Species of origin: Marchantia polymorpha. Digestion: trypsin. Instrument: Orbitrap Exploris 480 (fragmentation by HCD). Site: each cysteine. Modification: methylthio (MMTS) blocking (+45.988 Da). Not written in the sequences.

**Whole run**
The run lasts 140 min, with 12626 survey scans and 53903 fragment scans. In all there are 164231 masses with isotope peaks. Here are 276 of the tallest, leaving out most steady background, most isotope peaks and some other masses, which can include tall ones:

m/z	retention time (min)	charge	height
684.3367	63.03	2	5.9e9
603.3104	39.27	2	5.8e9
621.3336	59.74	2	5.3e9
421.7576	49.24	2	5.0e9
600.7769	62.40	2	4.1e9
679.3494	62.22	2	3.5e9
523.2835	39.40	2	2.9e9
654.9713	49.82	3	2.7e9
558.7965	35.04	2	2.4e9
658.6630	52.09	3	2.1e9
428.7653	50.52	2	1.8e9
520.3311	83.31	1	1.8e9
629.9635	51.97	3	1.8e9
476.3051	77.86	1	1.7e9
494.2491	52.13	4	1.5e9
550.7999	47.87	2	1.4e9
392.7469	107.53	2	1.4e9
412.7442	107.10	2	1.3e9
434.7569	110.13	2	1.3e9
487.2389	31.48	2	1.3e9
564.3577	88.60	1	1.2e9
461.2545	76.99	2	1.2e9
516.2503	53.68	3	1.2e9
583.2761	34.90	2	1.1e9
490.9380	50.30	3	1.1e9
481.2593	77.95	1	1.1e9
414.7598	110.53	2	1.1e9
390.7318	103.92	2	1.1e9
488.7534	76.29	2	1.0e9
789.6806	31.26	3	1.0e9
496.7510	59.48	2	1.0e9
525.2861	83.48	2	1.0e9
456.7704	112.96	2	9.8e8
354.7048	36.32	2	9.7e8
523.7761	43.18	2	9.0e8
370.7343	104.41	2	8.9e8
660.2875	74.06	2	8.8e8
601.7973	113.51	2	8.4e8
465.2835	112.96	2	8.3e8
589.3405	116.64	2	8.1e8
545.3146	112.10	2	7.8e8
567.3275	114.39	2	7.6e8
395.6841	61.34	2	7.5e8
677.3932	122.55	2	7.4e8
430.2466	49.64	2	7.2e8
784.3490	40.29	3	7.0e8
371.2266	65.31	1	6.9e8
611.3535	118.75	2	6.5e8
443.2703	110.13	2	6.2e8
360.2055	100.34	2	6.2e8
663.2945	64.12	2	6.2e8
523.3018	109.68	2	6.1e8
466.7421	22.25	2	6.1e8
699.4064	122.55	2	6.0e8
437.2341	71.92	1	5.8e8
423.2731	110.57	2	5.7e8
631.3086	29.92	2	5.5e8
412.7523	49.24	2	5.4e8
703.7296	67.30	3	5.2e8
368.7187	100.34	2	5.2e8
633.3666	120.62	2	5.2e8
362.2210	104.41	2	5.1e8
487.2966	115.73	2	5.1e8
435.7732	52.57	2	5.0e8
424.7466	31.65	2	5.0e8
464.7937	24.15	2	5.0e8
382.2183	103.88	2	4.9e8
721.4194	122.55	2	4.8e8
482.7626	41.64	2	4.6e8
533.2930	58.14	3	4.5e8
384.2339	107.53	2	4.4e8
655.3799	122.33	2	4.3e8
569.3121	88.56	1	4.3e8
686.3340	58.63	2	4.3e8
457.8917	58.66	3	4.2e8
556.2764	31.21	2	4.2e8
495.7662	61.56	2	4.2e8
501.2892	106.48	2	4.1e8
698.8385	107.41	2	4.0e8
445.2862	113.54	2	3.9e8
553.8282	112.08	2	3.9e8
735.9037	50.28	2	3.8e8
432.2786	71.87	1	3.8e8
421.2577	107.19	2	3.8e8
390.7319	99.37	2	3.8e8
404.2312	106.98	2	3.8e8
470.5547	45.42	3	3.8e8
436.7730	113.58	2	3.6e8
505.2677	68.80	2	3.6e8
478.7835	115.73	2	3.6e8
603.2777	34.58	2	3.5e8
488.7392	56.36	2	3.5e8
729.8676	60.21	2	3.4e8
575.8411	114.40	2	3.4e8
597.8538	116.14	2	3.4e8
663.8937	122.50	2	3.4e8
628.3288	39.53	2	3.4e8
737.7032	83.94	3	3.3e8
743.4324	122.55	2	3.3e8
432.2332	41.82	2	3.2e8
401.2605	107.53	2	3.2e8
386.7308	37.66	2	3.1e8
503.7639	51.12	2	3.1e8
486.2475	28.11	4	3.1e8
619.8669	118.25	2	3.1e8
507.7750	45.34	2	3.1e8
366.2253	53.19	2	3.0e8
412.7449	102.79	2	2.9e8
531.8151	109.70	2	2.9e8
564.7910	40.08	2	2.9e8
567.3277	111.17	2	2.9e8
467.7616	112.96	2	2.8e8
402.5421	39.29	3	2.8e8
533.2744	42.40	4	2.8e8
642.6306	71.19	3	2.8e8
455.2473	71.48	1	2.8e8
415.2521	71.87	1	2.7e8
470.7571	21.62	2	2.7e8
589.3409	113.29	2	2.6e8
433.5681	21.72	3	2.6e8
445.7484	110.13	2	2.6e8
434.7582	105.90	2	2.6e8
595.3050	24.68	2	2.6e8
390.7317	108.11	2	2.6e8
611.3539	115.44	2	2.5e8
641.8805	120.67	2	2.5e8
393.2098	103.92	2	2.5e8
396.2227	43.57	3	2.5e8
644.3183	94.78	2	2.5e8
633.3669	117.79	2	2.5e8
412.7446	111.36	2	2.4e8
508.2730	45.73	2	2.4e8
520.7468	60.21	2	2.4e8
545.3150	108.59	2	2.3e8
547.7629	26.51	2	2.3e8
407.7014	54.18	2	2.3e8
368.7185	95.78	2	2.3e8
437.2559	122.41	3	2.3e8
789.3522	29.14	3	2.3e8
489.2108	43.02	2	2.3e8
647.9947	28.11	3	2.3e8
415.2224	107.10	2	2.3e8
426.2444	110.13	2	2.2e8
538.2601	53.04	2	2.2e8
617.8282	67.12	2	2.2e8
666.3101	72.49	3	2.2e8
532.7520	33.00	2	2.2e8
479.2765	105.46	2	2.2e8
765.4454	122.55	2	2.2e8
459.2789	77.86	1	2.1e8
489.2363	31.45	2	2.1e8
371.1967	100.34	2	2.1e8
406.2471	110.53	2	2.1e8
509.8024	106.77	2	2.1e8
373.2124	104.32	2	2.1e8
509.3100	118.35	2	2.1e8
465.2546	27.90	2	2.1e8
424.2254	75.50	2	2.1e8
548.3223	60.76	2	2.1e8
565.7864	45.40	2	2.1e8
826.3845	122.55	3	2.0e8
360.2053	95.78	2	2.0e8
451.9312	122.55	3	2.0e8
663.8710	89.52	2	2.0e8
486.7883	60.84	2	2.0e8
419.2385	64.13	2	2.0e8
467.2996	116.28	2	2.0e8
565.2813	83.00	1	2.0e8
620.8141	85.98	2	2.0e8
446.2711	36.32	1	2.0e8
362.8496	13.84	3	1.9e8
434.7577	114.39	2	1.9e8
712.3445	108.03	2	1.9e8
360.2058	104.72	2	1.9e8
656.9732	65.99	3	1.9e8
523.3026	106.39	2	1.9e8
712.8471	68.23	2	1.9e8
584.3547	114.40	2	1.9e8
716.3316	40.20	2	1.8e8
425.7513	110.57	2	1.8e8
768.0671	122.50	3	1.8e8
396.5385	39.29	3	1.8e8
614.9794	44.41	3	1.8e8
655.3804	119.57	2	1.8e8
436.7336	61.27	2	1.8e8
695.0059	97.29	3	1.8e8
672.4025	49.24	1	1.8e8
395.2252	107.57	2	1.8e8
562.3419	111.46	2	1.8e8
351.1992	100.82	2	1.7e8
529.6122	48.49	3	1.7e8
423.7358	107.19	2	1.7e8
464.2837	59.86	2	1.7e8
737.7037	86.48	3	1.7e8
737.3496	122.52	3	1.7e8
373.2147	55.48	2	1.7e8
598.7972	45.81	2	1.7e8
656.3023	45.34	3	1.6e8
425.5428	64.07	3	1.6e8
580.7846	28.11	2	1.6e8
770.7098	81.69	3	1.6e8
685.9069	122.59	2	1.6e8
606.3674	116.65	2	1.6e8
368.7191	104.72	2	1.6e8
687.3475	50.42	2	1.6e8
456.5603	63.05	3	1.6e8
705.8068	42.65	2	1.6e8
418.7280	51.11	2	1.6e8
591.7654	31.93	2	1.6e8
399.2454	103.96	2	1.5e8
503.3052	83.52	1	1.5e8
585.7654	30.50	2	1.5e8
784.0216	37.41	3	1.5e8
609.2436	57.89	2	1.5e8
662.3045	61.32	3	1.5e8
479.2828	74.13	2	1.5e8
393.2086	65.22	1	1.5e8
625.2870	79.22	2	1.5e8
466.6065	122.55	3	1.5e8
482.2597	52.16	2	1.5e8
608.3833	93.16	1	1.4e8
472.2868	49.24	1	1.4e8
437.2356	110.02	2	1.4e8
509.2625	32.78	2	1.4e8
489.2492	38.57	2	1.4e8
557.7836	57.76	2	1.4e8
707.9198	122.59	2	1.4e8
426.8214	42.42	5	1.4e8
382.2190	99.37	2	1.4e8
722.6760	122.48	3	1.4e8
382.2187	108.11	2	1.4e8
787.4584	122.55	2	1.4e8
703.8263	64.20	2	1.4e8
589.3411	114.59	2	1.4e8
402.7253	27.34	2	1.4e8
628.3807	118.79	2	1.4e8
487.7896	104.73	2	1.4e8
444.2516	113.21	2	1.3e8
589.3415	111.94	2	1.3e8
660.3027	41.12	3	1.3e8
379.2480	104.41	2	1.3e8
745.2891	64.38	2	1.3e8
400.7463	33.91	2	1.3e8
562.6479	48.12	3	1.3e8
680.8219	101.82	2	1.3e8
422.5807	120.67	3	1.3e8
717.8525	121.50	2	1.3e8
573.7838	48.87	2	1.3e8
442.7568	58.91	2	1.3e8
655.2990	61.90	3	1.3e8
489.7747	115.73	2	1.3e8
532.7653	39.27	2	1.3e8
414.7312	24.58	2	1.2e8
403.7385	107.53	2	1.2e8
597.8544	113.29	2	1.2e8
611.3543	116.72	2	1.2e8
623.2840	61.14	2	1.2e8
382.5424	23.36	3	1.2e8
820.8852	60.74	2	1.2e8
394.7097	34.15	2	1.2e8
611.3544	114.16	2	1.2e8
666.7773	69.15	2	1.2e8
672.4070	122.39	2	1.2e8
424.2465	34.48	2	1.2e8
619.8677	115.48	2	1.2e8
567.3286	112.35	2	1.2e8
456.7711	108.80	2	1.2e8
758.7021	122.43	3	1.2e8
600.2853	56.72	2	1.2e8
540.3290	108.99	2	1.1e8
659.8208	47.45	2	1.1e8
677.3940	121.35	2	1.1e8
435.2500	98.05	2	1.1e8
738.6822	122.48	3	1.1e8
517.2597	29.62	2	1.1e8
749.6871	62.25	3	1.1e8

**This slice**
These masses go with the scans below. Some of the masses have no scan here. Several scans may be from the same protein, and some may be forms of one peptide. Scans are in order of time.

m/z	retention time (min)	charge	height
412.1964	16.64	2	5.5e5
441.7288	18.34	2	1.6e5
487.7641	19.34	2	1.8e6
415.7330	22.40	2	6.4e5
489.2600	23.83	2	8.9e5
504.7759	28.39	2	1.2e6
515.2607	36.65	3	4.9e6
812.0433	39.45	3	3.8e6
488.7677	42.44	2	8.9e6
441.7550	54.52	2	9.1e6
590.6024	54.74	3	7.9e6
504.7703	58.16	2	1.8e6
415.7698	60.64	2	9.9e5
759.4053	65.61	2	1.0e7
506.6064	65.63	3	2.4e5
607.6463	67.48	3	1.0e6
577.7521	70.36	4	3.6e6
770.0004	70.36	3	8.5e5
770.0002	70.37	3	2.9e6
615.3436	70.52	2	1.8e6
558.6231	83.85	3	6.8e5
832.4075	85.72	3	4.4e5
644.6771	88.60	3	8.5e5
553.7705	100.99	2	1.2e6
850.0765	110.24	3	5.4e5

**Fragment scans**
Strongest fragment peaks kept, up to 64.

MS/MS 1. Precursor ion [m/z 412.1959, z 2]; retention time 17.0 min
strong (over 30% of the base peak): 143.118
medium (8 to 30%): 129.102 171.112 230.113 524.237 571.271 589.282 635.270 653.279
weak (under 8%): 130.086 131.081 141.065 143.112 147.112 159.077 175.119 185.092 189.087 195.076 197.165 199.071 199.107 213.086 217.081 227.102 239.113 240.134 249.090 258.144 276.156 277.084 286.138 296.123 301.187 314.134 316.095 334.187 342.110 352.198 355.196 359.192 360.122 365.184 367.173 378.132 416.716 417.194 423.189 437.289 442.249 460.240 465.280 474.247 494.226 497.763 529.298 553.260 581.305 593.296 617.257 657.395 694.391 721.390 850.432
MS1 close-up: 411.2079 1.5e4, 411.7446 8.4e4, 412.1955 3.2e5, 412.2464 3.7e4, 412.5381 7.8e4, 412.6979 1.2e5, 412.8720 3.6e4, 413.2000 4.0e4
Ion assignments: 147.112 = y1 +K | 276.156 = y2 +E | 423.189 = y3 +M[Oxidation] | 524.237 = y4 +T | 653.279 = y5 +E | 171.112 = b2 +GI | 129.102 = y1-H2O | 130.086 = y1-NH3 | 258.144 = y2-H2O | 359.192 = y3-CH4SO | 460.240 = y4-CH4SO | 589.282 = y5-CH4SO | 635.270 = y5-H2O | 143.118 = a2 | 249.090 = int(TM[Oxidation]) | 277.084 = int(M[Oxidation]E) | 360.122 = int(ETM[Oxidation]-H2O) | 378.132 = int(ETM[Oxidation])
Rank 1: GIETM[Oxidation]EK (90%)

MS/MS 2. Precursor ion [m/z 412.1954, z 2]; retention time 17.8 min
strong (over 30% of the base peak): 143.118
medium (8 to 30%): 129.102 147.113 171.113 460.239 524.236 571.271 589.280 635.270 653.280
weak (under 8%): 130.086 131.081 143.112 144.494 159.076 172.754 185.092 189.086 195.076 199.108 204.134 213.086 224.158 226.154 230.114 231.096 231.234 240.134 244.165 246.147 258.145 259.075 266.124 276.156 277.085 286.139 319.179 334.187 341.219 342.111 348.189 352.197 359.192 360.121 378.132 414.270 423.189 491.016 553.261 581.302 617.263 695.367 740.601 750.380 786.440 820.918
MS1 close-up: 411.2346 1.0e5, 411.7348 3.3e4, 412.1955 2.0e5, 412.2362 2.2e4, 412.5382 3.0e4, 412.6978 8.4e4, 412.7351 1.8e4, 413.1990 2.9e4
Same precursor as scan 1. Recurring here: scan 1's b2, y1, y2, y3, y4 and y5.
Ion assignments: 147.113 = y1 +K | 276.156 = y2 +E | 423.189 = y3 +M[Oxidation] | 524.236 = y4 +T | 653.280 = y5 +E | 171.113 = b2 +GI | 129.102 = y1-H2O | 130.086 = y1-NH3 | 258.145 = y2-H2O | 359.192 = y3-CH4SO | 460.239 = y4-CH4SO | 589.280 = y5-CH4SO | 635.270 = y5-H2O | 143.118 = a2 | 213.086 = int(ET-H2O) | 231.096 = int(ET) | 259.075 = int(M[Oxidation]E-H2O) | 277.085 = int(M[Oxidation]E) | 360.121 = int(ETM[Oxidation]-H2O) | 378.132 = int(ETM[Oxidation])
Rank 1: GIETM[Oxidation]EK (90%)

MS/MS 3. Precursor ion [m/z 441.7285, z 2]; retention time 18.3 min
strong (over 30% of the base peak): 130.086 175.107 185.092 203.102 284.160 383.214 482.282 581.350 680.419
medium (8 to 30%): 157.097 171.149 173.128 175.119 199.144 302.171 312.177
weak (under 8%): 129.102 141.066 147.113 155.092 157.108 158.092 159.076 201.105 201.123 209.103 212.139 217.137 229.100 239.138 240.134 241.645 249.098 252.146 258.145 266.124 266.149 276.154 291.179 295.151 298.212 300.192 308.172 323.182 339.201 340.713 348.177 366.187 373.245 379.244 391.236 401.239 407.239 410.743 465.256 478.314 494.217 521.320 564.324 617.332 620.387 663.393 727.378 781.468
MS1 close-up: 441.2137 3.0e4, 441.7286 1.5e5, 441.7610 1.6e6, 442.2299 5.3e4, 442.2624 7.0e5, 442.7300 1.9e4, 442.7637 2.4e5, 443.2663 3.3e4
Ion assignments: 147.113 = y1 +K | 276.154 = y2 +E | 617.332 = y5 +PML | 266.124 = b2 +HQ | 494.217 = b4 +PM | 129.102 = y1-H2O | 130.086 = y1-NH3 | 258.145 = y2-H2O | 727.378 = y6-H2O | 249.098 = b2-NH3 | 295.151 = b5-H2O 2+
Rank 1: HQPMLEK (90%)
Looks chimeric with: TTVVVAHR (2+), giving 175.119 = y1 | 203.102 = b2 | 302.171 = b3 | 312.177 = y2 | 383.214 = y3 | 401.239 = b4 | 482.282 = y4 | 581.350 = y5 | 680.419 = y6 | 781.468 = y7

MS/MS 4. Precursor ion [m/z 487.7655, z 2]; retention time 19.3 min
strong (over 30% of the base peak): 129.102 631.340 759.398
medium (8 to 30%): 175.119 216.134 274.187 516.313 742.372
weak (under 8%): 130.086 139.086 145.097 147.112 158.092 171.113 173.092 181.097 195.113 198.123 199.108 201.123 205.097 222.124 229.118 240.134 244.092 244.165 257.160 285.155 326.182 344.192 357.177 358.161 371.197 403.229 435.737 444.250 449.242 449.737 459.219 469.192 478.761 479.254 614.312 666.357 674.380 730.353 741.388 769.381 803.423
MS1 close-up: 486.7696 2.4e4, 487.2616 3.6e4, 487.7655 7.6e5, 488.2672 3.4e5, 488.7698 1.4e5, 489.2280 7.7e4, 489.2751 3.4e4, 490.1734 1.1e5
Ion assignments: 175.119 = y1 +R | 274.187 = y2 +V | 403.229 = y3 +E | 516.313 = y4 +L | 631.340 = y5 +D | 759.398 = y6 +Q | 444.250 = y7 2+ +K | 216.134 = b2 +SK | 344.192 = b3 +Q | 459.219 = b4 +D | 158.092 = y1-NH3 | 257.160 = y2-NH3 | 614.312 = y5-NH3 | 741.388 = y6-H2O | 742.372 = y6-NH3 | 371.197 = y6-H2O 2+ | 435.737 = y7-NH3 2+ | 198.123 = b2-H2O | 199.108 = b2-NH3 | 326.182 = b3-H2O | 478.761 = precursor-H2O 2+ | 479.254 = precursor-NH3 2+ | 201.123 = int(DL-CO) | 229.118 = int(DL) | 244.092 = int(QD) | 357.177 = int(QDL) | 358.161 = int(DLE)
Rank 1: SKQDLEVR (99%)

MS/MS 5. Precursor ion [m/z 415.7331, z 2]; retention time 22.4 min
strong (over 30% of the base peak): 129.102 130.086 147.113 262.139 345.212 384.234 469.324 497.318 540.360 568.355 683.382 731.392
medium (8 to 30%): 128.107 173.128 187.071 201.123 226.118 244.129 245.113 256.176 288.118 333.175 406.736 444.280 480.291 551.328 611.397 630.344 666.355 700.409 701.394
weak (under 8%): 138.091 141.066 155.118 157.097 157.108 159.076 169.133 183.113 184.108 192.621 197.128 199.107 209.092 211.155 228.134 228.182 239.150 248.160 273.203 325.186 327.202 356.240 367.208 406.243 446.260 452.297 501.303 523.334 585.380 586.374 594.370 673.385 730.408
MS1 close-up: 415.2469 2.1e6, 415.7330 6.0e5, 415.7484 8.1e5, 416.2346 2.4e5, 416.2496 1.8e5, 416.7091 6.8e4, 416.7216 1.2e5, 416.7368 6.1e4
Ion assignments: 147.113 = y1 +K | 248.160 = y2 +T | 345.212 = y3 +P | 444.280 = y4 +V | 630.344 = y6 +GE | 731.392 = y7 +T | 201.123 = b2 +VT | 129.102 = y1-H2O | 130.086 = y1-NH3 | 327.202 = y3-H2O | 183.113 = b2-H2O | 173.128 = a2 | 288.118 = int(TGE)
Rank 1: VTGEVPTK (99%)

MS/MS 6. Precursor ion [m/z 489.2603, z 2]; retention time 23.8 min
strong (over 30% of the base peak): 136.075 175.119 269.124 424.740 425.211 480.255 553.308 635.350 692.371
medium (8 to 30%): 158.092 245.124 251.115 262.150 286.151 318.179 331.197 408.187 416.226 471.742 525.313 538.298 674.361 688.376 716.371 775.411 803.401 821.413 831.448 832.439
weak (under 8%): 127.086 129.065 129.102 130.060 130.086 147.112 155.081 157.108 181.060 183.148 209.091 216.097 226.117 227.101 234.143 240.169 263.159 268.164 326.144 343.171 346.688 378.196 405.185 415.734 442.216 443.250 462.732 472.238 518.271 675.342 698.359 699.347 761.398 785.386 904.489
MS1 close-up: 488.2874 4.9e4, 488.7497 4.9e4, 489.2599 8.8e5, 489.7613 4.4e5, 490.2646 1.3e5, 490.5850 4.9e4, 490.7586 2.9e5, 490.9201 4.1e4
Ion assignments: 175.119 = y1 +R | 262.150 = y2 +S | 425.211 = y3 +Y | 538.298 = y4 +I | 635.350 = y5 +P | 318.179 = y5 2+ | 692.371 = y6 +G | 346.688 = y6 2+ | 424.740 = y7 2+ +R | 286.151 = b2 +ER | 343.171 = b3 +G | 553.308 = b5 +PI | 716.371 = b6 +Y | 803.401 = b7 +S | 157.108 = y1-H2O | 158.092 = y1-NH3 | 245.124 = y2-NH3 | 408.187 = y3-NH3 | 674.361 = y6-H2O | 675.342 = y6-NH3 | 831.448 = y7-NH3 | 415.734 = y7-H2O 2+ | 416.226 = y7-NH3 2+ | 269.124 = b2-NH3 | 326.144 = b3-NH3 | 698.359 = b6-H2O | 699.347 = b6-NH3 | 785.386 = b7-H2O | 525.313 = a5 | 688.376 = a6 | 775.411 = a7 | 480.255 = precursor-H2O 2+ | 127.086 = int(GP-CO) | 155.081 = int(GP) | 268.164 = int(GPI) | 136.075 = imm(Y)
Rank 1: ERGPIYSR (99%)

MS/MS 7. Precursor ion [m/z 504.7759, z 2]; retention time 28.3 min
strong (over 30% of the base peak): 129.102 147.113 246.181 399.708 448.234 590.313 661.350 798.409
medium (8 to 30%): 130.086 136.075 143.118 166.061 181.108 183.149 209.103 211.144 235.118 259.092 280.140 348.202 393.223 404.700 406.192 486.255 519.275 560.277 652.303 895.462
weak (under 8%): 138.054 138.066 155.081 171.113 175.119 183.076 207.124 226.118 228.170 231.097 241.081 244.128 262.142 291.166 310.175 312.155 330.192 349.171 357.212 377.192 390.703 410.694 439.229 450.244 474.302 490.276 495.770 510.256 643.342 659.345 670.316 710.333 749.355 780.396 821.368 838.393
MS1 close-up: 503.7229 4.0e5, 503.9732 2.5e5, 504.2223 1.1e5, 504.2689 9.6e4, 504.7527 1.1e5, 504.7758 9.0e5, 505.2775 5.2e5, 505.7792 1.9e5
Ion assignments: 147.113 = y1 +K | 262.142 = y2 +D | 349.171 = y3 +S | 406.192 = y4 +G | 519.275 = y5 +I | 590.313 = y6 +A | 661.350 = y7 +A | 798.409 = y8 +H | 399.708 = y8 2+ | 895.462 = y9 +P | 448.234 = y9 2+ | 211.144 = b2 +LP | 348.202 = b3 +H | 490.276 = b5 +AA | 129.102 = y1-H2O | 130.086 = y1-NH3 | 244.128 = y2-H2O | 643.342 = y7-H2O | 780.396 = y8-H2O | 390.703 = y8-H2O 2+ | 439.229 = y9-H2O 2+ | 330.192 = b3-H2O | 183.149 = a2 | 495.770 = precursor-H2O 2+ | 143.118 = int(IG-CO) | 171.113 = int(IG) | 181.108 = int(HA-CO) | 207.124 = int(PH-CO) | 209.103 = int(HA) | 235.118 = int(PH) | 280.140 = int(HAA) | 377.192 = int(PHAA) | 393.223 = int(HAAI)
Rank 1: LPHAAIGSDK (99%)

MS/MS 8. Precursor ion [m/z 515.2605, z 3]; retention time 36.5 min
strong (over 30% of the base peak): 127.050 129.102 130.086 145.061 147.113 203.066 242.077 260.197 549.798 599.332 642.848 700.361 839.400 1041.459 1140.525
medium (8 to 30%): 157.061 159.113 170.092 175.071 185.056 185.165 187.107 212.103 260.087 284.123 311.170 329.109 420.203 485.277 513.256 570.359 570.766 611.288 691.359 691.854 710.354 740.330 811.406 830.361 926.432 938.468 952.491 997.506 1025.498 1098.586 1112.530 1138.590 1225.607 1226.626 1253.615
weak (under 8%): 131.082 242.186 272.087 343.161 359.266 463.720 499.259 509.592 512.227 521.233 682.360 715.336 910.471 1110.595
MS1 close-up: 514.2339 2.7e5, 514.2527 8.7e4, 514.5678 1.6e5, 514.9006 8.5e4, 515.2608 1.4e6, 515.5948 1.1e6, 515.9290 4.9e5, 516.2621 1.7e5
Ion assignments: 147.113 = y1 +K | 260.197 = y2 +I | 359.266 = y3 +V | 570.359 = y5 +PN | 485.277 = y8 2+ +NRE | 1098.586 = y9 +E | 549.798 = y9 2+ | 599.332 = y10 2+ +V | 642.848 = y11 2+ +S | 700.361 = y12 2+ +D | 145.061 = b2 +GS | 260.087 = b3 +D | 129.102 = y1-H2O | 130.086 = y1-NH3 | 242.186 = y2-H2O | 691.359 = y12-H2O 2+ | 691.854 = y12-NH3 2+ | 127.050 = b2-H2O | 242.077 = b3-H2O | 329.109 = b4-H2O | 159.113 = int(SV-CO) | 175.071 = int(SD-CO) | 185.056 = int(SD-H2O) | 187.107 = int(SV) | 203.066 = int(SD) | 212.103 = int(PN) | 311.170 = int(PNV) | 343.161 = int(VEN) | 499.259 = int(VENR)
Rank 1: GSDSVENREPNVIK (99%)

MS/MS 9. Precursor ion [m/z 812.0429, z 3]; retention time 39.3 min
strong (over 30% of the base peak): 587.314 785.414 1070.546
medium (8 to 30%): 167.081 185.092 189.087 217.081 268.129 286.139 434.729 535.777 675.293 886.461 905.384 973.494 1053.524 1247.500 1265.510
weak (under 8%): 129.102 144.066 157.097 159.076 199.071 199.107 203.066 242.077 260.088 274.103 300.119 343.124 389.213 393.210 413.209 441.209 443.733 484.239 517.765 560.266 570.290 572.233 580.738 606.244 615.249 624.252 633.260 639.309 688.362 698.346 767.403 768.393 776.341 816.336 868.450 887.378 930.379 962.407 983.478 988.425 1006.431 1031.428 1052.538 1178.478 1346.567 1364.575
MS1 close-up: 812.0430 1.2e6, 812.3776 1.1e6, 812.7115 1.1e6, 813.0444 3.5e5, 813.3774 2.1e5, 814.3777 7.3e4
Ion assignments: 389.213 = y3 +NQK | 587.314 = y5 +PT | 688.362 = y6 +T | 785.414 = y7 +P | 393.210 = y7 2+ | 886.461 = y8 +T | 443.733 = y8 2+ | 973.494 = y9 +S | 1070.546 = y10 +P | 535.777 = y10 2+ | 217.081 = b2 +DT | 560.266 = b5 +TNK | 675.293 = b6 +D | 776.341 = b7 +T | 905.384 = b8 +E | 1006.431 = b9 +T | 1178.478 = b11 +GD | 1265.510 = b12 +S | 633.260 = b12 2+ | 1364.575 = b13 +V | 129.102 = y1-H2O | 570.290 = y5-NH3 | 767.403 = y7-H2O | 768.393 = y7-NH3 | 868.450 = y8-H2O | 434.729 = y8-H2O 2+ | 1052.538 = y10-H2O | 1053.524 = y10-NH3 | 199.071 = b2-H2O | 300.119 = b3-H2O | 887.378 = b8-H2O | 988.425 = b9-H2O | 580.738 = b11-H2O 2+ | 1247.500 = b12-H2O | 624.252 = b12-H2O 2+ | 1346.567 = b13-H2O | 189.087 = a2 | 157.097 = int(PS-CO) | 159.076 = int(TG) | 167.081 = int(PS-H2O) | 185.092 = int(PS) | 199.107 = int(TP) | 203.066 = int(DS) | 242.077 = int(GDS-H2O) | 260.088 = int(GDS) | 268.129 = int(PST-H2O) | 274.103 = int(TGD) | 286.139 = int(PST) | 441.209 = int(PTNQ) | 484.239 = int(PSTPT) | 639.309 = int(PTPTNQ)
Rank 1: DTTNKDTETGDSVPSTPTPTNQK (99%)

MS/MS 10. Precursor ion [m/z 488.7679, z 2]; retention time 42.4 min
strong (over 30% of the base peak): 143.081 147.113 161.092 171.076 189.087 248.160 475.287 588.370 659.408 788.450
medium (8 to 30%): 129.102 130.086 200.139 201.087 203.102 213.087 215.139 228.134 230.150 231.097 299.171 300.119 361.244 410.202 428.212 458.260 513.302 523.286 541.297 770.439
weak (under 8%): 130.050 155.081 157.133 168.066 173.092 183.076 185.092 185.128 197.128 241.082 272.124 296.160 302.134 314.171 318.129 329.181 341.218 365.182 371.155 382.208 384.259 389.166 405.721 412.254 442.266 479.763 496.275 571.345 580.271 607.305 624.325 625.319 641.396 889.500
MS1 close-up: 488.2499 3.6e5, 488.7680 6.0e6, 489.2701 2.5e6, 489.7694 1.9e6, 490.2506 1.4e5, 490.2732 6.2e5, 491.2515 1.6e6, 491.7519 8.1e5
Ion assignments: 147.113 = y1 +K | 248.160 = y2 +T | 361.244 = y3 +L | 475.287 = y4 +N | 588.370 = y5 +L | 659.408 = y6 +A | 788.450 = y7 +E | 889.500 = y8 +T | 189.087 = b2 +ST | 318.129 = b3 +E | 389.166 = b4 +A | 129.102 = y1-H2O | 130.086 = y1-NH3 | 230.150 = y2-H2O | 458.260 = y4-NH3 | 571.345 = y5-NH3 | 641.396 = y6-H2O | 770.439 = y7-H2O | 171.076 = b2-H2O | 300.119 = b3-H2O | 371.155 = b4-H2O | 161.092 = a2 | 479.763 = precursor-H2O 2+ | 157.133 = int(AL-CO) | 173.092 = int(EA-CO) | 183.076 = int(EA-H2O) | 185.128 = int(AL) | 197.128 = int(LT-H2O) | 200.139 = int(LN-CO) | 201.087 = int(EA) | 203.102 = int(TE-CO) | 213.087 = int(TE-H2O) | 215.139 = int(LT) | 228.134 = int(LN) | 231.097 = int(TE) | 296.160 = int(EAL-H2O) | 299.171 = int(ALN) | 302.134 = int(TEA) | 314.171 = int(EAL) | 329.181 = int(NLT) | 341.218 = int(LNL) | 412.254 = int(ALNL) | 428.212 = int(EALN) | 442.266 = int(LNLT)
Rank 1: STEALNLTK (99%)

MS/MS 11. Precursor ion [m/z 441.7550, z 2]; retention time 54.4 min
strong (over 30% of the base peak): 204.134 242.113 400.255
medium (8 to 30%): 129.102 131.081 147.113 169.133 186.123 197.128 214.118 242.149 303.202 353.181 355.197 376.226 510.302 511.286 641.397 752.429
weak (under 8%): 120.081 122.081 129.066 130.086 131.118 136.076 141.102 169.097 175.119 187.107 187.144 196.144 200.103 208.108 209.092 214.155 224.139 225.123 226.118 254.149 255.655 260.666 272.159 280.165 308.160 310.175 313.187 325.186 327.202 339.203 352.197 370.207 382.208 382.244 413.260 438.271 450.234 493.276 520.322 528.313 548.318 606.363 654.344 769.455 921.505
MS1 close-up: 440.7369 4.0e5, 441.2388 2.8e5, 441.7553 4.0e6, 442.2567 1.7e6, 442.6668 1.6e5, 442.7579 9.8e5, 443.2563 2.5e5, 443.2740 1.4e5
Ion assignments: 147.113 = y1 +K | 204.134 = y2 +G | 303.202 = y3 +V | 400.255 = y4 +P | 528.313 = y5 +Q | 641.397 = y6 +L | 769.455 = y7 +Q | 242.113 = b2 +[Acetyl]-AQ | 355.197 = b3 +L | 129.102 = y1-H2O | 130.086 = y1-NH3 | 186.123 = y2-H2O | 187.107 = y2-NH3 | 382.244 = y4-H2O | 511.286 = y5-NH3 | 752.429 = y7-NH3 | 214.118 = a2 | 327.202 = a3 | 169.133 = int(PV-CO) | 197.128 = int(PV) | 214.155 = int(QL-CO) | 226.118 = int(QP) | 242.149 = int(QL) | 254.149 = int(PVG) | 325.186 = int(QPV) | 339.203 = int(LQP) | 370.207 = int(QLQ) | 382.208 = int(QPVG) | 438.271 = int(LQPV)
Rank 1: [Acetyl]-AQLQPVGK (99%)

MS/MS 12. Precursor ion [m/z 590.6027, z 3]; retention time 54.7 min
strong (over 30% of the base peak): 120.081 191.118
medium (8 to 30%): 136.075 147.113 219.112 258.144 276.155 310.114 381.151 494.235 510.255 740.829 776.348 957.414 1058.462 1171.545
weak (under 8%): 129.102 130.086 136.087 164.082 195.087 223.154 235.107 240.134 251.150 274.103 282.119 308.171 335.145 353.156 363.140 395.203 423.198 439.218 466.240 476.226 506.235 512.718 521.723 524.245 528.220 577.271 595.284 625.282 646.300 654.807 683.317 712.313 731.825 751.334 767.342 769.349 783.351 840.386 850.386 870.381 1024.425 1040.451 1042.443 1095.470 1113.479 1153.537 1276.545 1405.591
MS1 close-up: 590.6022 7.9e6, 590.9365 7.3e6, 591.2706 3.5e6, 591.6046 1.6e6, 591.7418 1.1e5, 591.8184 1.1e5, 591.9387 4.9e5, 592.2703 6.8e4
Ion assignments: 147.113 = y1 +K | 276.155 = y2 +E | 439.218 = y3 +Y | 510.255 = y4 +A | 625.282 = y5 +D | 712.313 = y6 +S | 783.351 = y7 +A | 870.381 = y8 +S | 957.414 = y9 +S | 1058.462 = y10 +T | 1171.545 = y11 +L | 654.807 = y12 2+ +H | 683.317 = y13 2+ +G | 740.829 = y14 2+ +N[Deamidated] | 776.348 = y15 2+ +A | 219.112 = b2 +AF | 494.235 = b10 2+ | 129.102 = y1-H2O | 130.086 = y1-NH3 | 258.144 = y2-H2O | 1040.451 = y10-H2O | 1153.537 = y11-H2O | 577.271 = y11-H2O 2+ | 731.825 = y14-H2O 2+ | 767.342 = y15-H2O 2+ | 191.118 = a2 | 195.087 = int(GH) | 223.154 = int(HL-CO) | 235.107 = int(AY) | 251.150 = int(HL) | 274.103 = int(ASD) | 308.171 = int(GHL) | 310.114 = int(N[Deamidated]GH) | 381.151 = int(AN[Deamidated]GH) | 423.198 = int(N[Deamidated]GHL) | 120.081 = imm(F) | 136.075 = imm(Y)
Rank 1: AFAN[Deamidated]GHLTSSASDAYEK (99%)

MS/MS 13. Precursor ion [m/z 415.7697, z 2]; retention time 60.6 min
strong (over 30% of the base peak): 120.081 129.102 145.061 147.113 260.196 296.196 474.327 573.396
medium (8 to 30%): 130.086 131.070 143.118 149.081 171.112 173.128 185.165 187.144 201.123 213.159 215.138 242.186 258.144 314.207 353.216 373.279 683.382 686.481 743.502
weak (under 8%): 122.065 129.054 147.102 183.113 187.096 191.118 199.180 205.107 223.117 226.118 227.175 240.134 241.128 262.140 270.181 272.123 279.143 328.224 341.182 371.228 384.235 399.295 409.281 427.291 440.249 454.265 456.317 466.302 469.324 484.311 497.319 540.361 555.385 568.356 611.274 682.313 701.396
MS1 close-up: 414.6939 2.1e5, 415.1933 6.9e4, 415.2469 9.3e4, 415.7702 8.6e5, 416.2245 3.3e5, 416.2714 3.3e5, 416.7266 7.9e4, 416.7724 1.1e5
Ion assignments: 147.113 = y1 +K | 260.196 = y2 +I | 373.279 = y3 +I | 474.327 = y4 +T | 573.396 = y5 +V | 686.481 = y6 +I | 743.502 = y7 +G | 145.061 = b2 +SG | 258.144 = b3 +I | 129.102 = y1-H2O | 130.086 = y1-NH3 | 242.186 = y2-H2O | 456.317 = y4-H2O | 555.385 = y5-H2O | 240.134 = b3-H2O | 440.249 = b5-H2O | 143.118 = int(GI-CO) | 171.112 = int(GI) | 173.128 = int(VT-CO) | 183.113 = int(VT-H2O) | 185.165 = int(IV-CO) | 187.144 = int(TI-CO) | 199.180 = int(II-CO) | 201.123 = int(VT) | 213.159 = int(IV) | 215.138 = int(TI) | 227.175 = int(II) | 270.181 = int(GIV) | 296.196 = int(IVT-H2O) | 314.207 = int(IVT) | 328.224 = int(TII) | 371.228 = int(GIVT) | 427.291 = int(IVTI)
Rank 1: SGIVTIIK (99%)

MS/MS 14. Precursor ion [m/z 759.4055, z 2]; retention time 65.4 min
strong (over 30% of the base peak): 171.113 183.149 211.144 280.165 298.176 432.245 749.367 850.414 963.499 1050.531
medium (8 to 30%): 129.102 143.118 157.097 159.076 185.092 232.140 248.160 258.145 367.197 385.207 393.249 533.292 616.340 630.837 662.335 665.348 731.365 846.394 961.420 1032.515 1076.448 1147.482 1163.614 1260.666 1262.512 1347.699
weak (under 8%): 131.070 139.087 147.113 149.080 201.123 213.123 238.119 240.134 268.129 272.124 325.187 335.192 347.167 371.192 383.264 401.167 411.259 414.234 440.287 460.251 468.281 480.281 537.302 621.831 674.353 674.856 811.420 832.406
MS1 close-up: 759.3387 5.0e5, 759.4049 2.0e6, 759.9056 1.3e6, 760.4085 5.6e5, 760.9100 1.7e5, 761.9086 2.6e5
Ion assignments: 147.113 = y1 +K | 248.160 = y2 +T | 335.192 = y3 +S | 432.245 = y4 +P | 533.292 = y5 +T | 662.335 = y6 +E | 749.367 = y7 +S | 850.414 = y8 +T | 963.499 = y9 +I | 1050.531 = y10 +S | 1163.614 = y11 +L | 1260.666 = y12 +P | 630.837 = y12 2+ | 1347.699 = y13 +S | 674.353 = y13 2+ | 171.113 = b2 +VA | 258.145 = b3 +S | 468.281 = b5 +PL | 129.102 = y1-H2O | 414.234 = y4-H2O | 832.406 = y8-H2O | 1032.515 = y10-H2O | 621.831 = y12-H2O 2+ | 665.348 = y13-H2O 2+ | 240.134 = b3-H2O | 537.302 = b6-H2O | 143.118 = a2 | 440.287 = a5 | 157.097 = int(SP-CO) | 159.076 = int(AS) | 183.149 = int(PL-CO) | 185.092 = int(SP) | 201.123 = int(LS) | 211.144 = int(PL) | 280.165 = int(SPL-H2O) | 298.176 = int(SPL) | 385.207 = int(SPLS) | 411.259 = int(PLSI) | 674.856 = y13 2+ 13C
Rank 1: VASPLSITSETPSTK (99%)

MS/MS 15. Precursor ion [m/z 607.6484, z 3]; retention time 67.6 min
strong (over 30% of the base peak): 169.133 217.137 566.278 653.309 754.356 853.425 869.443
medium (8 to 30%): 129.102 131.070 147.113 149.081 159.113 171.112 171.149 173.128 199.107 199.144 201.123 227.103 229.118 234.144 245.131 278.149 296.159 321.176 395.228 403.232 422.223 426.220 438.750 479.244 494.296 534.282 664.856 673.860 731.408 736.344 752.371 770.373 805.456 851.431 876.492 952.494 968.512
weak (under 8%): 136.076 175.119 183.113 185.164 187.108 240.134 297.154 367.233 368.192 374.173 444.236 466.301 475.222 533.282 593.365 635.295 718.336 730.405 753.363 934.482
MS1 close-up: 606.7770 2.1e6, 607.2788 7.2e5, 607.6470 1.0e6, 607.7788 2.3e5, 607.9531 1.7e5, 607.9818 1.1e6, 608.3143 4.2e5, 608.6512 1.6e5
Ion assignments: 147.113 = y1 +K | 234.144 = y2 +S | 321.176 = y3 +S | 422.223 = y4 +T | 479.244 = y5 +G | 566.278 = y6 +S | 653.309 = y7 +S | 754.356 = y8 +T | 853.425 = y9 +V | 952.494 = y10 +V | 673.860 = y14 2+ | 245.131 = b2 +LM | 374.173 = b3 +E | 475.222 = b4 +T | 770.373 = b7 +PPT | 869.443 = b8 +V | 968.512 = b9 +V | 129.102 = y1-H2O | 635.295 = y7-H2O | 736.344 = y8-H2O | 934.482 = y10-H2O | 664.856 = y14-H2O 2+ | 752.371 = b7-H2O | 851.431 = b8-H2O | 217.137 = a2 | 171.112 = int(TP-CO) | 171.149 = int(VV-CO) | 173.128 = int(TV-CO) | 183.113 = int(TV-H2O) | 199.107 = int(TP) | 199.144 = int(VV) | 201.123 = int(TV) | 278.149 = int(TPP-H2O) | 296.159 = int(TPP) | 395.228 = int(PPTV) | 494.296 = int(PPTVV) | 593.365 = int(PPTVVV)
Rank 1: LMETPPTVVVTSSGTSSK (99%)

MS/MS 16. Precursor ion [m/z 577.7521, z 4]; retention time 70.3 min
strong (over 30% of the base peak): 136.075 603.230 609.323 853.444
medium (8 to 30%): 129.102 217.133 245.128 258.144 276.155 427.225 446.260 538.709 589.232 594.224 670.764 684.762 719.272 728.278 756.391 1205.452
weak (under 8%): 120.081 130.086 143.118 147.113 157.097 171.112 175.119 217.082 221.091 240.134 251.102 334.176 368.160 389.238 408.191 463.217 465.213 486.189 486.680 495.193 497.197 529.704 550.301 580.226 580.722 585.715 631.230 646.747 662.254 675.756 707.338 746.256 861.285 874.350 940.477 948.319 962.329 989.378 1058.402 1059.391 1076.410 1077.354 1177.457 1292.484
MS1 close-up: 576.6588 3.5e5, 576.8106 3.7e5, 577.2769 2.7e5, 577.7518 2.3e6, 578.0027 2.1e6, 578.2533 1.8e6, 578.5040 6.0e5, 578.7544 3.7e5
Ion assignments: 147.113 = y1 +K | 276.155 = y2 +E | 389.238 = y3 +I | 446.260 = y4 +G | 609.323 = y5 +Y | 756.391 = y6 +F | 853.444 = y7 +P | 427.225 = y7 2+ | 940.477 = y8 +S | 874.350 = b7 | 989.378 = b8 +D | 495.193 = b8 2+ | 1076.410 = b9 +S | 538.709 = b9 2+ | 1205.452 = b10 +E | 603.230 = b10 2+ | 684.762 = b11 2+ +Y | 728.278 = b12 2+ +S | 129.102 = y1-H2O | 130.086 = y1-NH3 | 258.144 = y2-H2O | 486.189 = b8-H2O 2+ | 486.680 = b8-NH3 2+ | 1058.402 = b9-H2O | 1059.391 = b9-NH3 | 529.704 = b9-H2O 2+ | 594.224 = b10-H2O 2+ | 675.756 = b11-H2O 2+ | 719.272 = b12-H2O 2+ | 1177.457 = a10 | 143.118 = int(GI-CO) | 171.112 = int(GI) | 217.082 = int(SE) | 217.133 = int(PF-CO) | 221.091 = int(YG) | 245.128 = int(PF) | 251.102 = int(YS) | 334.176 = int(YGI) | 368.160 = int(FYG) | 408.191 = int(PFY) | 463.217 = int(YGIE) | 465.213 = int(PFYG) | 707.338 = int(PFYGIE) | 120.081 = imm(F) | 136.075 = imm(Y)
Rank 1: KDDDREDDSEYSPFYGIEK (99%)

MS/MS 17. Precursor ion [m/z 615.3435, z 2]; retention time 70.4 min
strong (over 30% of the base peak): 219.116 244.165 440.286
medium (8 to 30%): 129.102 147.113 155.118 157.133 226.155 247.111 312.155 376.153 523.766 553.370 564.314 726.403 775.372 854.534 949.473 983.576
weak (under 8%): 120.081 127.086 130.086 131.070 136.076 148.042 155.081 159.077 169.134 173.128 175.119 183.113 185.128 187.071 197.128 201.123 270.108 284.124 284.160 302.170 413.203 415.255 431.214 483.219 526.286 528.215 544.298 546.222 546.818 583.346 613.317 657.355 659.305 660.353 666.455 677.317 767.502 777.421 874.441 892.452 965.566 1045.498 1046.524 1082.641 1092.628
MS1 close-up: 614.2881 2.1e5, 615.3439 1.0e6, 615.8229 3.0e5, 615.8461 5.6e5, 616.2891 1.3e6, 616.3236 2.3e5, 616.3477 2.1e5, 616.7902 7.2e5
Ion assignments: 147.113 = y1 +K | 244.165 = y2 +P | 440.286 = y4 +PV | 553.370 = y5 +L | 666.455 = y6 +L | 767.502 = y7 +T | 854.534 = y8 +S | 983.576 = y9 +E | 1082.641 = y10 +V | 247.111 = b2 +M[Oxidation]V | 376.153 = b3 +E | 677.317 = b6 +STL | 129.102 = y1-H2O | 130.086 = y1-NH3 | 226.155 = y2-H2O | 965.566 = y9-H2O | 183.113 = b2-CH4SO | 312.155 = b3-CH4SO | 546.222 = b5-H2O | 613.317 = b6-CH4SO | 659.305 = b6-H2O | 726.403 = b7-CH4SO | 219.116 = a2 | 583.346 = precursor-CH4SO 2+ | 169.134 = int(PV-CO) | 197.128 = int(PV) | 284.160 = int(STL-H2O) | 302.170 = int(STL) | 415.255 = int(STLL) | 431.214 = int(ESTL)
Rank 1: M[Oxidation]VESTLLPVPK (99%)

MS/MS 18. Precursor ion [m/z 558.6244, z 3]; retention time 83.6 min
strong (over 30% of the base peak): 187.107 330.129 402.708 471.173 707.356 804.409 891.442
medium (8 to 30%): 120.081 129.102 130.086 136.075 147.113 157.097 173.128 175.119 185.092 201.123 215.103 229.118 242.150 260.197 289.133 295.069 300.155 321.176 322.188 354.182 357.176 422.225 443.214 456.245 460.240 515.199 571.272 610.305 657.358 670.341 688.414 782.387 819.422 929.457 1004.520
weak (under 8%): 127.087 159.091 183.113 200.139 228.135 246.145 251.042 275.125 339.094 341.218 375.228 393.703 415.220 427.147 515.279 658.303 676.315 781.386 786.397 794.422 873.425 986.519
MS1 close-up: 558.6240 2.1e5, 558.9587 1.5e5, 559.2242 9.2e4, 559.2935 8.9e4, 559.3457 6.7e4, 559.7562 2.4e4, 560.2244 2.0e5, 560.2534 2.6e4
Ion assignments: 147.113 = y1 +K | 321.176 = y3 +SS | 422.225 = y4 +T | 610.305 = y6 +ST | 707.356 = y7 +P | 354.182 = y7 2+ | 804.409 = y8 +P | 402.708 = y8 2+ | 891.442 = y9 +S | 1004.520 = y10 +L | 215.103 = b2 +DV | 330.129 = b3 +D | 443.214 = b4 +L | 571.272 = b5 +Q | 670.341 = b6 +V | 129.102 = y1-H2O | 130.086 = y1-NH3 | 786.397 = y8-H2O | 393.703 = y8-H2O 2+ | 873.425 = y9-H2O | 986.519 = y10-H2O | 187.107 = a2 | 415.220 = a4 | 157.097 = int(SP-CO) | 173.128 = int(LS-CO) | 183.113 = int(LS-H2O) | 185.092 = int(SP) | 200.139 = int(QV-CO) | 201.123 = int(LS) | 228.135 = int(QV) | 229.118 = int(DL) | 242.150 = int(LQ) | 341.218 = int(LQV) | 357.176 = int(DLQ) | 456.245 = int(VDLQ)
Rank 1: DVDLQVLSPPSTTSSK (99%)

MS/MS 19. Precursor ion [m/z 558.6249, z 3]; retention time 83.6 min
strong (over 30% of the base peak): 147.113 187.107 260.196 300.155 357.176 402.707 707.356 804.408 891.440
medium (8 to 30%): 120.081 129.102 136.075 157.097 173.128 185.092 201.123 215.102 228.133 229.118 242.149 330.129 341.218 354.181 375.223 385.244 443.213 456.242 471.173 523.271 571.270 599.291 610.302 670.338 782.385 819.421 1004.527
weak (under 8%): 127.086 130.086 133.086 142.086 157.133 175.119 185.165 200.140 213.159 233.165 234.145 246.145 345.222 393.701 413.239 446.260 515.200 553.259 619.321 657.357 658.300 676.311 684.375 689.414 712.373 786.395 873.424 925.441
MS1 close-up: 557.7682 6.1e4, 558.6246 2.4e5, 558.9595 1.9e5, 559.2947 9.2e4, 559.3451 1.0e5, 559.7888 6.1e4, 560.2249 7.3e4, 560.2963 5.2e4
The same precursor as scan 18 and at about the same time. The peaks in common include scan 18's y1, y6, y7, y7 2+, y8, y8 2+, y9 and y10.
Ion assignments: 147.113 = y1 +K | 234.145 = y2 +S | 523.271 = y5 +TTS | 610.302 = y6 +S | 707.356 = y7 +P | 354.181 = y7 2+ | 804.408 = y8 +P | 402.707 = y8 2+ | 891.440 = y9 +S | 1004.527 = y10 +L | 215.102 = b2 +DV | 330.129 = b3 +D | 443.213 = b4 +L | 571.270 = b5 +Q | 670.338 = b6 +V | 129.102 = y1-H2O | 130.086 = y1-NH3 | 786.395 = y8-H2O | 393.701 = y8-H2O 2+ | 873.424 = y9-H2O | 553.259 = b5-H2O | 187.107 = a2 | 157.097 = int(SP-CO) | 173.128 = int(LS-CO) | 185.092 = int(SP) | 185.165 = int(VL-CO) | 200.140 = int(QV-CO) | 201.123 = int(LS) | 213.159 = int(VL) | 228.133 = int(QV) | 229.118 = int(DL) | 242.149 = int(LQ) | 341.218 = int(LQV) | 357.176 = int(DLQ) | 456.242 = int(VDLQ)
Rank 1: DVDLQVLSPPSTTSSK (99%)

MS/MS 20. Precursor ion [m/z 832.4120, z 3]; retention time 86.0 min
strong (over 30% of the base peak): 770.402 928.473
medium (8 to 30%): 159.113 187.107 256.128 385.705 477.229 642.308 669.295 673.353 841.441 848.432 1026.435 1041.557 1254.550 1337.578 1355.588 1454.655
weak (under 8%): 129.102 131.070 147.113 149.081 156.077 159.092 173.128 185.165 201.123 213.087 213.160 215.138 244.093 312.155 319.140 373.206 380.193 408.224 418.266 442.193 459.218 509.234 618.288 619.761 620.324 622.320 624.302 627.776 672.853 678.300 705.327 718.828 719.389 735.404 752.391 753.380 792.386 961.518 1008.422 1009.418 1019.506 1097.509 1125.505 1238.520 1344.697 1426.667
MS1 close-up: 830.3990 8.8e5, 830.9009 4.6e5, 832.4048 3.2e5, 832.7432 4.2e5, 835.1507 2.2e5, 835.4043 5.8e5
Ion assignments: 147.113 = y1 +K | 477.229 = y4 +NSE | 673.353 = y6 +PV | 770.402 = y7 +P | 385.705 = y7 2+ | 841.441 = y8 +A | 928.473 = y9 +S | 1041.557 = y10 +I | 735.404 = y14 2+ | 187.107 = b2 +VS | 459.218 = b5 +SAN | 1026.435 = b10 | 1125.505 = b11 +V | 1254.550 = b12 +E | 1355.588 = b13 +T | 1454.655 = b14 +V | 129.102 = y1-H2O | 752.391 = y7-H2O | 753.380 = y7-NH3 | 256.128 = b3-H2O | 442.193 = b5-NH3 | 1008.422 = b10-H2O | 1009.418 = b10-NH3 | 1337.578 = b13-H2O | 159.113 = a2 | 1097.509 = a11 | 1426.667 = a14 | 173.128 = int(TV-CO) | 185.165 = int(VI-CO) | 201.123 = int(TV) | 213.160 = int(VI) | 408.224 = int(PPVN) | 624.302 = int(PPVNSE)
Rank 1: VSSANVDTETVETVISAPPVNSEK + a sodium ion in place of a proton (+21.982 Da) (site open) (90%)

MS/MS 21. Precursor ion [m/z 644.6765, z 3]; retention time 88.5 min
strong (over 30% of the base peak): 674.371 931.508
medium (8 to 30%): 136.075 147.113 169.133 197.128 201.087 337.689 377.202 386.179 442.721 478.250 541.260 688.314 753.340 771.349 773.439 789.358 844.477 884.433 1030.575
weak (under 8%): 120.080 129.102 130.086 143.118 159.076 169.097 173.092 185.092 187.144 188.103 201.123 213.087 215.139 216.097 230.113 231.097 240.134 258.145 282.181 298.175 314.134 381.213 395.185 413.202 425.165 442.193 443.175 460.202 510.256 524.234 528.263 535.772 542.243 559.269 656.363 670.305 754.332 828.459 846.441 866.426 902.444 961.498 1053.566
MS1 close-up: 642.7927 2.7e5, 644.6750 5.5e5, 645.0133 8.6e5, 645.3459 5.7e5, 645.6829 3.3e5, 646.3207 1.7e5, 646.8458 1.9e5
Ion assignments: 147.113 = y1 +K | 377.202 = y3 +TE | 478.250 = y4 +T | 674.371 = y6 +PV | 337.689 = y6 2+ | 773.439 = y7 +V | 844.477 = y8 +A | 931.508 = y9 +S | 1030.575 = y10 +V | 230.113 = b2 +QT | 460.202 = b4 +ET | 559.269 = b5 +V | 688.314 = b6 +E | 789.358 = b7 +T | 902.444 = b8 +L | 129.102 = y1-H2O | 130.086 = y1-NH3 | 258.145 = y2-H2O | 656.363 = y6-H2O | 213.087 = b2-NH3 | 442.193 = b4-H2O | 443.175 = b4-NH3 | 541.260 = b5-H2O | 542.243 = b5-NH3 | 670.305 = b6-H2O | 771.349 = b7-H2O | 884.433 = b8-H2O | 159.076 = int(SA) | 169.133 = int(VP-CO) | 187.144 = int(TL-CO) | 197.128 = int(VP) | 201.123 = int(TV) | 215.139 = int(TL) | 231.097 = int(TE) | 298.175 = int(PVT) | 528.263 = int(PVTTE)
Rank 1: QTETVETLVSAVPVTTEK (99%)

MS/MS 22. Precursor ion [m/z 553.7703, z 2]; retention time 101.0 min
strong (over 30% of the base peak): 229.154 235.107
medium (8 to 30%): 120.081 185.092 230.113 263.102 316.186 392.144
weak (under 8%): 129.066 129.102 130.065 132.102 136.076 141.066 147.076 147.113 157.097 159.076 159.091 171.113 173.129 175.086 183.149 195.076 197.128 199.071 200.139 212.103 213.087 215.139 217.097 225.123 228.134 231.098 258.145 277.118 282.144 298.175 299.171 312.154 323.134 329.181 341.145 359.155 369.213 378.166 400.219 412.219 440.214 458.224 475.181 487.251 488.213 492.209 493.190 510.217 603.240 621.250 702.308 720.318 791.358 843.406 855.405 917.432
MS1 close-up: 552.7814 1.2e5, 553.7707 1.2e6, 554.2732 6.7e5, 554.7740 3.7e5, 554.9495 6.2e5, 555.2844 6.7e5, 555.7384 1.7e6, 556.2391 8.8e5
Ion assignments: 132.102 = y1 +L | 229.154 = y2 +P | 316.186 = y3 +S | 263.102 = b2 +DF | 392.144 = b3 +E | 493.190 = b4 +T | 621.250 = b5 +Q | 720.318 = b6 +V | 791.358 = b7 +A | 298.175 = y3-H2O | 369.213 = y4-H2O | 475.181 = b4-H2O | 603.240 = b5-H2O | 702.308 = b6-H2O | 235.107 = a2 | 141.066 = int(AS-H2O) | 157.097 = int(SP-CO) | 159.076 = int(AS) | 171.113 = int(VA) | 185.092 = int(SP) | 200.139 = int(QV-CO) | 212.103 = int(TQ-H2O) | 213.087 = int(ET-H2O) | 228.134 = int(QV) | 230.113 = int(TQ) | 231.098 = int(ET) | 258.145 = int(VAS) | 277.118 = int(FE) | 299.171 = int(QVA) | 329.181 = int(TQV) | 341.145 = int(ETQ-H2O) | 359.155 = int(ETQ) | 378.166 = int(FET) | 400.219 = int(TQVA) | 458.224 = int(ETQV) | 120.081 = imm(F)
Rank 1: DFETQVASPL (99%)

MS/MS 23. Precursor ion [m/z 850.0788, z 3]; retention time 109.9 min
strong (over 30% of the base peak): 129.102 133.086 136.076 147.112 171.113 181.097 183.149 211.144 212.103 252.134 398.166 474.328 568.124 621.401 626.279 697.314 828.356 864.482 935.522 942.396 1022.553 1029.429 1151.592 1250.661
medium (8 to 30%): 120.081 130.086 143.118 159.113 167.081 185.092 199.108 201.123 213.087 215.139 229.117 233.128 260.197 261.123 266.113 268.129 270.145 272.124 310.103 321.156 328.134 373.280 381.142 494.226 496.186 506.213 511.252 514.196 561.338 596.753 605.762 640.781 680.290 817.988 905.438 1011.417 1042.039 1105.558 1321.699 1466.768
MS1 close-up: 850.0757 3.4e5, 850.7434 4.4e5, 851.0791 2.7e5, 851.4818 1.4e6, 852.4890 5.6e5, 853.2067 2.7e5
Ion assignments: 147.112 = y1 +K | 260.197 = y2 +L | 373.280 = y3 +L | 474.328 = y4 +T | 621.401 = y5 +F | 864.482 = y7 +NE | 935.522 = y8 +A | 1022.553 = y9 +S | 1151.592 = y10 +E | 1250.661 = y11 +V | 1321.699 = y12 +A | 212.103 = b2 +NP | 398.166 = b4 +DA | 511.252 = b5 +L | 626.279 = b6 +D | 697.314 = b7 +A | 828.356 = b8 +M | 942.396 = b9 +N | 1029.429 = b10 +S | 129.102 = y1-H2O | 130.086 = y1-NH3 | 310.103 = b3-NH3 | 381.142 = b4-NH3 | 494.226 = b5-NH3 | 680.290 = b7-NH3 | 1011.417 = b10-H2O | 143.118 = int(AV-CO) | 167.081 = int(SP-H2O) | 171.113 = int(AV) | 181.097 = int(PT-H2O) | 185.092 = int(SP) | 199.108 = int(PT) | 201.123 = int(LD-CO) | 213.087 = int(PD) | 215.139 = int(TL) | 229.117 = int(LD) | 252.134 = int(PTA-H2O) | 270.145 = int(PTA) | 120.081 = imm(F)
Rank 1: NPDALDAMNSPTAVESANEFTLLK (99%)

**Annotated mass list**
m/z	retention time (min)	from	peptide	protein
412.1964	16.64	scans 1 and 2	GIETM[Oxidation]EK	Uncharacterized protein (A0A176VWK6)
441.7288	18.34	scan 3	HQPMLEK	Coatomer subunit gamma (A0A176VDS9)
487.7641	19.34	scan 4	SKQDLEVR	Uncharacterized protein (A0A176VWK6)
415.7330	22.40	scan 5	VTGEVPTK	Citrate synthase (A0A176VS79)
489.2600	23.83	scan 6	ERGPIYSR	Uncharacterized protein (A0A176VWK6)
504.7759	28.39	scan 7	LPHAAIGSDK	Uncharacterized protein (A0A176VWK6)
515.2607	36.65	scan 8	GSDSVENREPNVIK	Uncharacterized protein (A0A176VWK6)
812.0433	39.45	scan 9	DTTNKDTETGDSVPSTPTPTNQK	Uncharacterized protein (A0A176VWK6)
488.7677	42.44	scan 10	STEALNLTK	Uncharacterized protein (A0A176VWK6)
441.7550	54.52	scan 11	[Acetyl]-AQLQPVGK	Coatomer subunit gamma (A0A176VDS9)
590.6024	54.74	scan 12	AFAN[Deamidated]GHLTSSASDAYEK	Coatomer subunit gamma (A0A176VDS9)
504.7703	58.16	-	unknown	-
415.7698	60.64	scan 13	SGIVTIIK	Glucose-1-phosphate adenylyltransferase (A0A176VY49)
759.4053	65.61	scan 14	VASPLSITSETPSTK	Uncharacterized protein (A0A176VWK6)
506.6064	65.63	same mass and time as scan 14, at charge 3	VASPLSITSETPSTK	Uncharacterized protein (A0A176VWK6)
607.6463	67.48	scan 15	LMETPPTVVVTSSGTSSK	Uncharacterized protein (A0A176VWK6)
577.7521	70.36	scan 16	KDDDREDDSEYSPFYGIEK	Coatomer subunit gamma (A0A176VDS9)
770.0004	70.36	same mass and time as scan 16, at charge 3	KDDDREDDSEYSPFYGIEK	Coatomer subunit gamma (A0A176VDS9)
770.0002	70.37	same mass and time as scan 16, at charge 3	KDDDREDDSEYSPFYGIEK	Coatomer subunit gamma (A0A176VDS9)
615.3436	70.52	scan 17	M[Oxidation]VESTLLPVPK	Uncharacterized protein (A0A176VWK6)
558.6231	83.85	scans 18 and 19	DVDLQVLSPPSTTSSK	Uncharacterized protein (A0A176VWK6)
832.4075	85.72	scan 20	VSSANVDTETVETVISAPPVNSEK, carrying a sodium ion in place of a proton (+21.982 Da) at an undetermined site	Uncharacterized protein (A0A176VWK6)
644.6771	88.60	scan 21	QTETVETLVSAVPVTTEK	Uncharacterized protein (A0A176VWK6)
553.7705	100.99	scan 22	DFETQVASPL	Uncharacterized protein (A0A176VWK6)
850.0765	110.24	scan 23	NPDALDAMNSPTAVESANEFTLLK	Uncharacterized protein (A0A176VWK6)

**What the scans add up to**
- Scans 1, 2, 4, 6, 7, 8, 9, 10, 14, 15, 17, 18, 19, 20, 21, 22 and 23: 15 peptides of Uncharacterized protein (AXG93_1823s1020, A0A176VWK6). These scans cover residues 11-33, 561-578, 714-724, 820-827, 875-898, 920-942, 946-963, 1019-1025, 1062-1101 and 1113-1150 of its 1905 residues.
- Scans 3, 11, 12 and 16: 4 peptides of Coatomer subunit gamma (AXG93_2839s1150, A0A176VDS9). These scans cover residues 2-28, 591-597 and 613-629 of its 891 residues.